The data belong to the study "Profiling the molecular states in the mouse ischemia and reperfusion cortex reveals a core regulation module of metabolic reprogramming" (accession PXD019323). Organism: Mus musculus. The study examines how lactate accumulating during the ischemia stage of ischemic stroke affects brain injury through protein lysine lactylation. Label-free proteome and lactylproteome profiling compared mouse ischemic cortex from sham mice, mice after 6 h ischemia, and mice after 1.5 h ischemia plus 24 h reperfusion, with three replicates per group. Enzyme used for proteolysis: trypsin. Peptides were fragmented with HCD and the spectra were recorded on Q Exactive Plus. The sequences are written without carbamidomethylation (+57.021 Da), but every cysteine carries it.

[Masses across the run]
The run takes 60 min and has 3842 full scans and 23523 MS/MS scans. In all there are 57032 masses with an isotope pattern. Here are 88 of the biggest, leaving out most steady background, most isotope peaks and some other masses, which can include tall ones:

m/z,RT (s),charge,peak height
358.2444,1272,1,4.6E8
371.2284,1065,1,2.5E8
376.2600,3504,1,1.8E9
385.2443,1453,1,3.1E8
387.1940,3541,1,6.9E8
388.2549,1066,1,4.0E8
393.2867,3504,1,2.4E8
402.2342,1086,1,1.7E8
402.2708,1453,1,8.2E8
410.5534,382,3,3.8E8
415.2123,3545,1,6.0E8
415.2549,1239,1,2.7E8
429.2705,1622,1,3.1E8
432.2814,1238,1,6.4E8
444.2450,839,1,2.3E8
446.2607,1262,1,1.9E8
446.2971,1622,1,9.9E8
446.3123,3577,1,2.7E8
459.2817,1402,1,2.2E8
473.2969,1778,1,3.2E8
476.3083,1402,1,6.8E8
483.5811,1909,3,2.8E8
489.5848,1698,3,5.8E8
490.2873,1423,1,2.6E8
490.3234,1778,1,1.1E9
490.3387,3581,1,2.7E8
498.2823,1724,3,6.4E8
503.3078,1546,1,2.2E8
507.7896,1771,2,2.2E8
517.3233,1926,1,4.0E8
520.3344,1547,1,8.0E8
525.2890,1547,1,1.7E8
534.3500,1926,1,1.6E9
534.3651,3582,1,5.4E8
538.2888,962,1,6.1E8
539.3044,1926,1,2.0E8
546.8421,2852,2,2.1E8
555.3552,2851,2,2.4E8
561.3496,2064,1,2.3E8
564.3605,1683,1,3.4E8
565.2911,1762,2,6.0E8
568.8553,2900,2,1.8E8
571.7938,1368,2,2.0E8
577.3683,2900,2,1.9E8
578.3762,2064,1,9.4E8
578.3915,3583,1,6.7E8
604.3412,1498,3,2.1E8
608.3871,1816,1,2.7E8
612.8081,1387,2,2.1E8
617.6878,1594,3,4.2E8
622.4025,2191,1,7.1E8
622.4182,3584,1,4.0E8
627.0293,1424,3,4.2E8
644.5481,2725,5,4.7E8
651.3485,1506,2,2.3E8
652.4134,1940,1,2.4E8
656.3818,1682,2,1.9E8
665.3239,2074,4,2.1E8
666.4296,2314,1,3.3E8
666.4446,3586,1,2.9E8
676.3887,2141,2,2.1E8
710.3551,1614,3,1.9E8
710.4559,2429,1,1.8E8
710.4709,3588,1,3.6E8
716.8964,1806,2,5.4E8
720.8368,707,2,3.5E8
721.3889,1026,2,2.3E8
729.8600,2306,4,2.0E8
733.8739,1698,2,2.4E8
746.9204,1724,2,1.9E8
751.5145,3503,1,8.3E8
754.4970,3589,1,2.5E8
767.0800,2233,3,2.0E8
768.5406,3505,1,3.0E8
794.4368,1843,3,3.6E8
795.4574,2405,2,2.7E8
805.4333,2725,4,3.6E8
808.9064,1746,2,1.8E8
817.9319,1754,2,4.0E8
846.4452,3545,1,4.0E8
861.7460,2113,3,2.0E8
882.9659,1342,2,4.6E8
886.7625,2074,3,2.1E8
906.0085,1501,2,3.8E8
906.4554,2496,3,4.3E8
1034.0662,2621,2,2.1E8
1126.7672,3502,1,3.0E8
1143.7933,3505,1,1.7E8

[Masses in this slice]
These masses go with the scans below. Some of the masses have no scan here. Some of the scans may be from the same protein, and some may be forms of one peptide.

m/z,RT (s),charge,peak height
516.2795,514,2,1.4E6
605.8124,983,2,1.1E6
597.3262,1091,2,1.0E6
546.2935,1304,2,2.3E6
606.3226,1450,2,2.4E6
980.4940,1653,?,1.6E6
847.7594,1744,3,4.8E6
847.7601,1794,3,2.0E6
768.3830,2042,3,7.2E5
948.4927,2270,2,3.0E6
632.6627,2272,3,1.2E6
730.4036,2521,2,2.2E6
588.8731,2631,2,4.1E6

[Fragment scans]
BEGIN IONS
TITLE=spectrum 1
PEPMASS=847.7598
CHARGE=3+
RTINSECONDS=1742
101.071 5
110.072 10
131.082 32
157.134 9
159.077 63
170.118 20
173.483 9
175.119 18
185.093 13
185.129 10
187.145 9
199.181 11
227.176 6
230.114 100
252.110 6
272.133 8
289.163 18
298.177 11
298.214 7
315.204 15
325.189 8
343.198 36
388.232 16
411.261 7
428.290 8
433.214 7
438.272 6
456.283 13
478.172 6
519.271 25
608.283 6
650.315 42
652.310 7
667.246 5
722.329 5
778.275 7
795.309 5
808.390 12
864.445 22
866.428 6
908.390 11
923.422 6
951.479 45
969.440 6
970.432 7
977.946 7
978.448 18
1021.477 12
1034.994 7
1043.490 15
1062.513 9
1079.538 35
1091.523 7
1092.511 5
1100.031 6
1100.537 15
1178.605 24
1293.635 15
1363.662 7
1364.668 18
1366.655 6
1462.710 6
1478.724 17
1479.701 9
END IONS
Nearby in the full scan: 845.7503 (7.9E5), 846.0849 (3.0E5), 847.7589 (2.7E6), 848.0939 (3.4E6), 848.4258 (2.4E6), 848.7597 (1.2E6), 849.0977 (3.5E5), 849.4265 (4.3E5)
Identified fragments: 175.119 y1, 289.163 y2, 388.232 y3, 519.271 y4, 650.315 y5, 864.445 y6, 951.479 y7, 1079.538 y8, 1178.605 y9, 1293.635 y10, 1364.668 y11, 1478.724 y12, 808.390 y13++, 1043.490 y17++, 1100.031 y18++, 159.077 b2, 230.114 b3, 343.198 b4, 456.283 b5, 1363.662 b13, 272.133 y2-NH3, 1062.513 y8-NH3, 977.946 y16-H2O++, 978.448 y16-NH3++, 1091.523 y18-NH3++, 325.189 b4-H2O, 438.272 b5-H2O, 131.082 a2, 315.204 a4, 428.290 a5, 157.134 int. AL-CO, 185.129 int. AL, 199.181 int. LL-CO, 227.176 int. LL, 252.110 int. HN, 298.214 int. ALL, 433.214 int. SK[hydroxyisobutyryl]M, 101.071 imm. Q, 110.072 imm. H, 1100.537 y18++ M+1
Best candidate: SAALLLQNDHNADVQSK[hydroxyisobutyryl]MMVNR (highly likely, 90%)
From: Ankyrin-2 (Ank2, Q8C8R3)

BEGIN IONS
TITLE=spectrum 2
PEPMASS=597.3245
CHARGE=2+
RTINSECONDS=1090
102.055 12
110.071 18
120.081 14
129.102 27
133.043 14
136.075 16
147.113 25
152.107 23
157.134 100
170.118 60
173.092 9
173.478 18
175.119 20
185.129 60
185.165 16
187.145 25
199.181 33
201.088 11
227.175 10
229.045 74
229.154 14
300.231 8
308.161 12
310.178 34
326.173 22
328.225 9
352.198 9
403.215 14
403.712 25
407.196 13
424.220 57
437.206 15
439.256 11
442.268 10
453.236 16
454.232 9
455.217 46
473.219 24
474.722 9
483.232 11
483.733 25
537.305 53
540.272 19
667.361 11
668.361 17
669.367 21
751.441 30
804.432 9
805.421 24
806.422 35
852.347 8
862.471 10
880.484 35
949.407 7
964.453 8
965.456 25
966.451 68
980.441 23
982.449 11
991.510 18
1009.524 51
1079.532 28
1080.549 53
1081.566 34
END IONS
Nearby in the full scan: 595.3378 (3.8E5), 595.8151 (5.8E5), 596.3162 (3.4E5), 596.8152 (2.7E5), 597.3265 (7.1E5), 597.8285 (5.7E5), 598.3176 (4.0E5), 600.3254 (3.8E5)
Identified fragments: 147.113 y1, 310.178 y2, 424.220 y3, 537.305 y4, 751.441 y5, 880.484 y6, 1009.524 y7, 185.129 b2, 129.102 y1-H2O, 407.196 y3-NH3, 862.471 y6-H2O, 991.510 y7-H2O, 157.134 a2, 442.268 int. K[hydroxyisobutyryl]LN, 102.055 imm. E, 136.075 imm. Y
Best candidate: LAEEK[hydroxyisobutyryl]LNYK (highly likely, 90%)
From: Stathmin-3 (Stmn3, O70166)

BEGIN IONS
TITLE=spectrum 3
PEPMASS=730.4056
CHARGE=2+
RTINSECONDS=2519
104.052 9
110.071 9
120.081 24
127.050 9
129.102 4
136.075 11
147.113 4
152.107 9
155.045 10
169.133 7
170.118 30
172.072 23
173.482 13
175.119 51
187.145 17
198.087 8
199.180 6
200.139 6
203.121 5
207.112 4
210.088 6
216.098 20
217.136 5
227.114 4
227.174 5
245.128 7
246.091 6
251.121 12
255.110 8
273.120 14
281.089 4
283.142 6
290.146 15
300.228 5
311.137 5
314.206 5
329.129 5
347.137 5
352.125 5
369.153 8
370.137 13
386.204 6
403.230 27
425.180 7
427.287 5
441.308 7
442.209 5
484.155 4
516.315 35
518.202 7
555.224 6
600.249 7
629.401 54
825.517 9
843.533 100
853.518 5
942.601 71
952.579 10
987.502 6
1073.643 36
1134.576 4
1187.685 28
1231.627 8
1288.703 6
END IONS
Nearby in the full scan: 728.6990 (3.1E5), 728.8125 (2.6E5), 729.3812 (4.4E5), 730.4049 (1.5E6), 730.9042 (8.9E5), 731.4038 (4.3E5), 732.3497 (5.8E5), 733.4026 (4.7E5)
Identified fragments: 175.119 y1, 290.146 y2, 403.230 y3, 516.315 y4, 629.401 y5, 843.533 y6, 942.601 y7, 1073.643 y8, 1187.685 y9, 172.072 b2, 273.120 b3, 518.202 b5, 386.204 y3-NH3, 825.517 y6-H2O, 155.045 b2-NH3, 255.110 b3-H2O, 369.153 b4-H2O, 370.137 b4-NH3, 600.249 b6-NH3, 245.128 a3, 198.087 int. NT-H2O, 199.180 int. LL-CO, 216.098 int. NT, 227.174 int. LL, 246.091 int. NM, 314.206 int. VK[hydroxyisobutyryl], 329.129 int. TNM-H2O, 347.137 int. TNM, 441.308 int. K[hydroxyisobutyryl]LL, 104.052 imm. M
Best candidate: GNTNMVK[hydroxyisobutyryl]LLLDR (highly likely, 90%)
From: Ankyrin-2 (Ank2, Q8C8R3)

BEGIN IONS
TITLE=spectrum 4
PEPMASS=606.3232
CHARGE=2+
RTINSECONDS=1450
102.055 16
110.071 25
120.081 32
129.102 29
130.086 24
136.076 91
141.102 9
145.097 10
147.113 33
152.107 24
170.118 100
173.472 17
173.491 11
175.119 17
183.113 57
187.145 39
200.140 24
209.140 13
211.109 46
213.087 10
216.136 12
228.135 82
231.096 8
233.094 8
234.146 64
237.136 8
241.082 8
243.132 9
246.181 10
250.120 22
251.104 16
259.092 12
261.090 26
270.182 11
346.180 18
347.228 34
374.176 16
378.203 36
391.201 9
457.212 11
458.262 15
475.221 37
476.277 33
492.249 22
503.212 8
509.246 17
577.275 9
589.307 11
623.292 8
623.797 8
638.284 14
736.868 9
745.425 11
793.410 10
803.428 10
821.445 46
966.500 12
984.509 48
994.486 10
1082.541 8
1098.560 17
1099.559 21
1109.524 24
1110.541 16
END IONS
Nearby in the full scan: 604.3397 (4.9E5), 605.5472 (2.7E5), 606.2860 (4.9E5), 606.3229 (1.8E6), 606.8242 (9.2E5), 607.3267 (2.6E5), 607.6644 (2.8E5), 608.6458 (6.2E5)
Identified fragments: 147.113 y1, 234.146 y2, 347.228 y3, 476.277 y4, 821.445 y6, 984.509 y7, 1098.560 y8, 228.135 b2, 391.201 b3, 129.102 y1-H2O, 130.086 y1-NH3, 216.136 y2-H2O, 458.262 y4-H2O, 589.307 y5-H2O, 803.428 y6-H2O, 966.500 y7-H2O, 211.109 b2-NH3, 374.176 b3-NH3, 200.140 a2, 233.094 int. ME-CO, 261.090 int. ME, 346.180 int. K[hydroxyisobutyryl]M, 378.203 int. YK[hydroxyisobutyryl], 457.212 int. K[hydroxyisobutyryl]ME-H2O, 475.221 int. K[hydroxyisobutyryl]ME, 492.249 int. NYK[hydroxyisobutyryl], 509.246 int. YK[hydroxyisobutyryl]M, 638.284 int. YK[hydroxyisobutyryl]ME, 102.055 imm. E, 136.076 imm. Y, 1099.559 y8 M+1
Best candidate: LNYK[hydroxyisobutyryl]MELSK (highly likely, 90%)
From: Stathmin-3 (Stmn3, O70166)

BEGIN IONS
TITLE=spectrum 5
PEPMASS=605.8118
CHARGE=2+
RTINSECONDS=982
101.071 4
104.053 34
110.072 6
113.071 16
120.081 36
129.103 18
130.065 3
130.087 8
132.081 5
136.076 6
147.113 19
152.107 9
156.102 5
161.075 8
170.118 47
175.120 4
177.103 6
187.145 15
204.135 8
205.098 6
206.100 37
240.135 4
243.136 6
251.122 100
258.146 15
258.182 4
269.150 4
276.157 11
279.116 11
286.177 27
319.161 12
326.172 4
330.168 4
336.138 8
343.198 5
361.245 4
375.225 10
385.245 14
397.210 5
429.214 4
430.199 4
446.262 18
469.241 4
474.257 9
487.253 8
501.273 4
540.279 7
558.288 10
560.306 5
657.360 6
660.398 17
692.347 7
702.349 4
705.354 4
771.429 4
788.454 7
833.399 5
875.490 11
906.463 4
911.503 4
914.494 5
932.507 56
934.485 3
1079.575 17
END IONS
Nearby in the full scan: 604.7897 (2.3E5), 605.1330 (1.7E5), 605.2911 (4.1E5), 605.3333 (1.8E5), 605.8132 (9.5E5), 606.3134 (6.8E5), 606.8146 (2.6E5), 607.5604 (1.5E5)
Identified fragments: 147.113 y1, 276.157 y2, 375.225 y3, 446.262 y4, 660.398 y5, 788.454 y6, 875.490 y7, 932.507 y8, 1079.575 y9, 279.116 b2, 336.138 b3, 129.103 y1-H2O, 130.087 y1-NH3, 258.146 y2-H2O, 771.429 y6-NH3, 914.494 y8-H2O, 251.122 a2, 177.103 int. FG-CO, 205.098 int. FG, 258.182 int. K[hydroxyisobutyryl]A-CO, 286.177 int. K[hydroxyisobutyryl]A, 343.198 int. QK[hydroxyisobutyryl], 385.245 int. K[hydroxyisobutyryl]AV, 487.253 int. GSQK[hydroxyisobutyryl], 101.071 imm. Q, 104.053 imm. M, 120.081 imm. F
Best candidate: MFGSQK[hydroxyisobutyryl]AVEK (highly likely, 90%)
From: Potassium/sodium hyperpolarization-activated cyclic nucleotide-gated channel 1 (Hcn1, O88704)

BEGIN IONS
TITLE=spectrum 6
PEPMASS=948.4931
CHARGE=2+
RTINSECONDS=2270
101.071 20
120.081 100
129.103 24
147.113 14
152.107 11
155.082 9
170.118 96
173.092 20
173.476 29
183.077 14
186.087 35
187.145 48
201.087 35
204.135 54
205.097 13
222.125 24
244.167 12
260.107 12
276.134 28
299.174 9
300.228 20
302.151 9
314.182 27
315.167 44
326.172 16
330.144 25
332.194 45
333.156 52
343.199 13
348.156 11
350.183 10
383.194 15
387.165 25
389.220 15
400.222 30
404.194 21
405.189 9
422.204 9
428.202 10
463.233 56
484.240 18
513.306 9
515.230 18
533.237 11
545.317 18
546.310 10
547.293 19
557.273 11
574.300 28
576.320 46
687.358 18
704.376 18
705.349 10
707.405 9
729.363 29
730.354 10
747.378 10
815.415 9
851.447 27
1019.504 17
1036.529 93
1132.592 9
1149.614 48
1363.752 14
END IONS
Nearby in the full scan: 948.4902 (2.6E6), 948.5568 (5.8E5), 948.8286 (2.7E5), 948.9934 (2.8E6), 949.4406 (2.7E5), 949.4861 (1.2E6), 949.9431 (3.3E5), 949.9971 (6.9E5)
Identified fragments: 147.113 y1, 204.135 y2, 332.194 y3, 463.233 y4, 576.320 y5, 704.376 y6, 851.447 y7, 1036.529 y9, 1149.614 y10, 1363.752 y11, 201.087 b2, 348.156 b3, 533.237 b5, 747.378 b6, 129.103 y1-H2O, 314.182 y3-H2O, 315.167 y3-NH3, 687.358 y6-NH3, 1019.504 y9-NH3, 1132.592 y10-NH3, 183.077 b2-H2O, 330.144 b3-H2O, 387.165 b4-H2O, 515.230 b5-H2O, 729.363 b6-H2O, 173.092 a2, 186.087 int. GQ, 205.097 int. FG, 260.107 int. MQ, 276.134 int. QF, 299.174 int. IGQ, 333.156 int. FGQ, 343.199 int. QK[hydroxyisobutyryl], 389.220 int. FQL, 400.222 int. GQK[hydroxyisobutyryl], 404.194 int. QFQ, 513.306 int. GQK[hydroxyisobutyryl]I, 101.071 imm. Q, 120.081 imm. F
Best candidate: EAFGQK[hydroxyisobutyryl]IGQFQLMQGK (highly likely, 90%)
From: Isovaleryl-CoA dehydrogenase, mitochondrial (Ivd, Q9JHI5)

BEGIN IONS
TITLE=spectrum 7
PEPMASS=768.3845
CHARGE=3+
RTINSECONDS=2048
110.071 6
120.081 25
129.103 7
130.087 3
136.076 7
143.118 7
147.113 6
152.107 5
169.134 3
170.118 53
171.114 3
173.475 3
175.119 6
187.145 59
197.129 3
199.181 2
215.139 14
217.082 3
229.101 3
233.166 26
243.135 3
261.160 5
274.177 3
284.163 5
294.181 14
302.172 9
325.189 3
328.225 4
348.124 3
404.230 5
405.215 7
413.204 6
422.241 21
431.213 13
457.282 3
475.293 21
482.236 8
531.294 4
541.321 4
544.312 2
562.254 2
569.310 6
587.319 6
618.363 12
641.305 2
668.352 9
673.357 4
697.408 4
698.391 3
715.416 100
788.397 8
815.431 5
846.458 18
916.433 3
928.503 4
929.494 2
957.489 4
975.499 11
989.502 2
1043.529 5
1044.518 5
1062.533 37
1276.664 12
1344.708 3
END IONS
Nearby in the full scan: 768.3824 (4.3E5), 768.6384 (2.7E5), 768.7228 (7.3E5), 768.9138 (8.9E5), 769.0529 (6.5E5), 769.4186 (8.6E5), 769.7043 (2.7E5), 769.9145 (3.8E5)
Identified fragments: 175.119 y1, 531.294 y4, 668.352 y5, 815.431 y6, 928.503 y7, 1043.529 y8, 1344.708 y10, 215.139 b2, 328.225 b3, 197.129 b2-H2O, 187.145 a2, 348.124 int. MES, 413.204 int. ESK[hydroxyisobutyryl]-H2O, 431.213 int. ESK[hydroxyisobutyryl], 562.254 int. MESK[hydroxyisobutyryl], 110.071 imm. H, 120.081 imm. F
Best candidate: TLLEQNMESK[hydroxyisobutyryl]DLFHVEQR (more likely than not, 70%)
From: Girdin (Ccdc88a, Q5SNZ0), if the peptide is right

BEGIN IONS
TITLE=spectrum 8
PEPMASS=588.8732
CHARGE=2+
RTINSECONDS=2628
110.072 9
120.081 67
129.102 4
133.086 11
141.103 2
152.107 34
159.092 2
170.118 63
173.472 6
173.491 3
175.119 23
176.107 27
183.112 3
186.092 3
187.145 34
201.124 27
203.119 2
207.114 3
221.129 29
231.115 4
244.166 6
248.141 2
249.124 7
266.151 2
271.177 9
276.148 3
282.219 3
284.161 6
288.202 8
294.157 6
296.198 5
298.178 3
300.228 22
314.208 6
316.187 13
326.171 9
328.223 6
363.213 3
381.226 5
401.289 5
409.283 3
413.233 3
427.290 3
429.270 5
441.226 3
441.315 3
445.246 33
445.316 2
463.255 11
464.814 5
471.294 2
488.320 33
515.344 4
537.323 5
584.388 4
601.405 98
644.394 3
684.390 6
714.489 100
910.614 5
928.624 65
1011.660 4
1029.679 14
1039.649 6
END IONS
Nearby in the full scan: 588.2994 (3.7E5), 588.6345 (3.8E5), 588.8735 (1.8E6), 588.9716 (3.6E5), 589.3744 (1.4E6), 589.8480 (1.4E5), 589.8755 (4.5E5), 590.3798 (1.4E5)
Identified fragments: 175.119 y1, 288.202 y2, 401.289 y3, 488.320 y4, 601.405 y5, 714.489 y6, 928.624 y7, 464.814 y7++, 1029.679 y8, 515.344 y8++, 249.124 b2, 463.255 b3, 271.177 y2-NH3, 471.294 y4-NH3, 910.614 y7-H2O, 1011.660 y8-H2O, 231.115 b2-H2O, 445.246 b3-H2O, 221.129 a2, 183.112 int. LS-H2O, 201.124 int. LS, 296.198 int. ILS-H2O, 298.178 int. TK[hydroxyisobutyryl]-H2O, 300.228 int. K[hydroxyisobutyryl]I-CO, 314.208 int. ILS, 316.187 int. TK[hydroxyisobutyryl], 328.223 int. K[hydroxyisobutyryl]I, 427.290 int. ILSL, 429.270 int. TK[hydroxyisobutyryl]I, 120.081 imm. F
Best candidate: FTK[hydroxyisobutyryl]ILSLLR (highly likely, 90%)
From: Potassium/sodium hyperpolarization-activated cyclic nucleotide-gated channel 1 (Hcn1, O88704) (or a close relative)

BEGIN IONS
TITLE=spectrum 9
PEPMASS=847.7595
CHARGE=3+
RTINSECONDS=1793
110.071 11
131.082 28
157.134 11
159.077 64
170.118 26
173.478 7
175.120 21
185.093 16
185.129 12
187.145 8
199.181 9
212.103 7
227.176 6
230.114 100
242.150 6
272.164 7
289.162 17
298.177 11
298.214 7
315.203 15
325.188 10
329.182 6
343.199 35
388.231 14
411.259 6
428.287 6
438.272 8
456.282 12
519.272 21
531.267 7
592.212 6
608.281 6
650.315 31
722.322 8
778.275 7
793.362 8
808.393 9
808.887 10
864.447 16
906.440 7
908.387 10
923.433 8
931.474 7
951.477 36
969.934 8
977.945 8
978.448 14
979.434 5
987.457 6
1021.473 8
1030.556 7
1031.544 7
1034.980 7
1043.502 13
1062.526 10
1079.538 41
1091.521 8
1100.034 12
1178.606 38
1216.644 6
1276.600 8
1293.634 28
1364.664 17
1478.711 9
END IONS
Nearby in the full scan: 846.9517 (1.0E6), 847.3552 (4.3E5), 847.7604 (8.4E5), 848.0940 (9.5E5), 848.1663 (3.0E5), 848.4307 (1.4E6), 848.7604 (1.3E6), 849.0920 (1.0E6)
The same precursor as scan 1. Recurring here: scan 1's y8, y9, y10, y11, y12, y13++, y17++ and y18++.
Identified fragments: 175.120 y1, 289.162 y2, 388.231 y3, 519.272 y4, 650.315 y5, 864.447 y6, 951.477 y7, 1079.538 y8, 1178.606 y9, 1293.634 y10, 1364.664 y11, 1478.711 y12, 808.393 y13++, 1043.502 y17++, 1100.034 y18++, 159.077 b2, 230.114 b3, 343.199 b4, 456.282 b5, 531.267 y8-H2O++, 1276.600 y10-NH3, 977.945 y16-H2O++, 978.448 y16-NH3++, 1034.980 y17-NH3++, 1091.521 y18-NH3++, 212.103 b3-H2O, 325.188 b4-H2O, 438.272 b5-H2O, 131.082 a2, 315.203 a4, 428.287 a5, 157.134 int. AL-CO, 185.129 int. AL, 199.181 int. LL-CO, 227.176 int. LL, 242.150 int. LQ, 298.214 int. ALL, 110.071 imm. H
Best candidate: SAALLLQNDHNADVQSK[hydroxyisobutyryl]MMVNR (highly likely, 90%)
From: Ankyrin-2 (Ank2, Q8C8R3)

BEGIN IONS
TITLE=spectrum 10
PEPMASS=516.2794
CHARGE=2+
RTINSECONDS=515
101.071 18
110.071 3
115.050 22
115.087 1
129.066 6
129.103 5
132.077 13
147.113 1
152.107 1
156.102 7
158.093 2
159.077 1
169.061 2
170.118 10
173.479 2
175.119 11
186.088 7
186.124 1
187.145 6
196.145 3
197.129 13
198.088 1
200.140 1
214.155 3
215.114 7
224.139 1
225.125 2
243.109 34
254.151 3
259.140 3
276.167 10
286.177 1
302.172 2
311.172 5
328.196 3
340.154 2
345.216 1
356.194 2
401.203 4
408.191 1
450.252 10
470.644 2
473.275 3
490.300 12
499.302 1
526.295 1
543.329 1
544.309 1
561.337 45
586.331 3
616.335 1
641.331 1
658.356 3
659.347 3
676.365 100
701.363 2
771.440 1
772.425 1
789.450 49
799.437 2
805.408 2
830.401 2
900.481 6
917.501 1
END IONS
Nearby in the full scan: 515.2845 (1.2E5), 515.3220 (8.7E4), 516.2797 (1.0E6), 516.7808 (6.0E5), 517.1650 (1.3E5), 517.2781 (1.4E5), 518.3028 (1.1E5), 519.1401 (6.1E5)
Identified fragments: 175.119 y1, 276.167 y2, 490.300 y3, 561.337 y4, 676.365 y5, 789.450 y6, 917.501 y7, 115.050 b2, 243.109 b3, 356.194 b4, 158.093 y1-NH3, 259.140 y2-NH3, 473.275 y3-NH3, 543.329 y4-H2O, 544.309 y4-NH3, 658.356 y5-H2O, 771.440 y6-H2O, 772.425 y6-NH3, 900.481 y7-NH3, 450.252 y7-H2O++, 215.114 a3, 328.196 a4, 186.088 int. GQ, 286.177 int. AK[hydroxyisobutyryl], 401.203 int. DAK[hydroxyisobutyryl], 101.071 imm. Q
Best candidate: GGQIDAK[hydroxyisobutyryl]TR (highly likely, 90%)
From: Ankyrin-2 (Ank2, Q8C8R3)

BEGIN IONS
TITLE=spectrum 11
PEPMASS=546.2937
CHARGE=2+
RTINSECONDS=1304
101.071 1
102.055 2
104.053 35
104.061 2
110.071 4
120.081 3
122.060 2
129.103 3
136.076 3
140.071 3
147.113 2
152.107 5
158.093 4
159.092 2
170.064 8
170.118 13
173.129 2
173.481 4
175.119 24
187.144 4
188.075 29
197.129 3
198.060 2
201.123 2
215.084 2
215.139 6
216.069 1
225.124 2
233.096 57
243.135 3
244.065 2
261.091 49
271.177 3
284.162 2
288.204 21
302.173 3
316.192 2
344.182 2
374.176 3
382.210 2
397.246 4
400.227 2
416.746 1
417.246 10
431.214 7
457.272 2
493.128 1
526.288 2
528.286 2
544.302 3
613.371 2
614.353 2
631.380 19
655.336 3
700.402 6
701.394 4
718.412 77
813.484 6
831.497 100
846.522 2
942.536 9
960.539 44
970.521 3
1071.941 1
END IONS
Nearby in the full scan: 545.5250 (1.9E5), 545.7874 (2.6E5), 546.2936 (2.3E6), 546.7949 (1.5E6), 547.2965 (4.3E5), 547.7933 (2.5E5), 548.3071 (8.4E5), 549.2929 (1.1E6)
Identified fragments: 175.119 y1, 288.204 y2, 417.246 y3, 631.380 y4, 316.192 y4++, 718.412 y5, 831.497 y6, 960.539 y7, 261.091 b2, 374.176 b3, 158.093 y1-NH3, 271.177 y2-NH3, 613.371 y4-H2O, 614.353 y4-NH3, 700.402 y5-H2O, 813.484 y6-H2O, 942.536 y7-H2O, 233.096 a2, 173.129 int. LS-CO, 201.123 int. LS, 215.139 int. EL-CO, 225.124 int. EL-H2O, 243.135 int. EL, 284.162 int. SK[hydroxyisobutyryl]-H2O, 302.173 int. SK[hydroxyisobutyryl], 344.182 int. K[hydroxyisobutyryl]E, 431.214 int. SK[hydroxyisobutyryl]E, 544.302 int. ELSK[hydroxyisobutyryl], 102.055 imm. E, 104.053 imm. M
Best candidate: MELSK[hydroxyisobutyryl]EIR (highly likely, 90%)
From: Stathmin-3 (Stmn3, O70166)

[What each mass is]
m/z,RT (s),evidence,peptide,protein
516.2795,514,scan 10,GGQIDAK[hydroxyisobutyryl]TR,Ank2
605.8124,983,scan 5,MFGSQK[hydroxyisobutyryl]AVEK,Hcn1
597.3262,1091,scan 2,LAEEK[hydroxyisobutyryl]LNYK,Stmn3
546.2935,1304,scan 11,MELSK[hydroxyisobutyryl]EIR,Stmn3
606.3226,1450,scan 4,LNYK[hydroxyisobutyryl]MELSK,Stmn3
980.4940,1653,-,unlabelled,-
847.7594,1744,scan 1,SAALLLQNDHNADVQSK[hydroxyisobutyryl]MMVNR,Ank2
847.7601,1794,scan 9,SAALLLQNDHNADVQSK[hydroxyisobutyryl]MMVNR,Ank2
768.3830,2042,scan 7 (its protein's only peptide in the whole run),TLLEQNMESK[hydroxyisobutyryl]DLFHVEQR (uncertain),"Ccdc88a, if the peptide is right (rests on one peptide)"
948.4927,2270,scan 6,EAFGQK[hydroxyisobutyryl]IGQFQLMQGK,Ivd
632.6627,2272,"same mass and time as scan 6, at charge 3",EAFGQK[hydroxyisobutyryl]IGQFQLMQGK,Ivd
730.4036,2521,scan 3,GNTNMVK[hydroxyisobutyryl]LLLDR,Ank2
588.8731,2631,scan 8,FTK[hydroxyisobutyryl]ILSLLR,Hcn1 (or a close relative)

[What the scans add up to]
- Scans 1, 3, 9 and 10: 3 peptides of Ankyrin-2 (Ank2, Q8C8R3). These scans cover residues 207-228 and 277-297 of its 3898 residues.
- Scans 2, 4 and 11: 3 peptides of Stathmin-3 (Stmn3, O70166). These scans cover residues 131-147 of its 180 residues.
- Scans 5 and 8: 2 peptides of Potassium/sodium hyperpolarization-activated cyclic nucleotide-gated channel 1 (Hcn1, O88704). These scans cover residues 102-111 and 248-256 of its 910 residues. 1 of the peptides could also come from a close relative.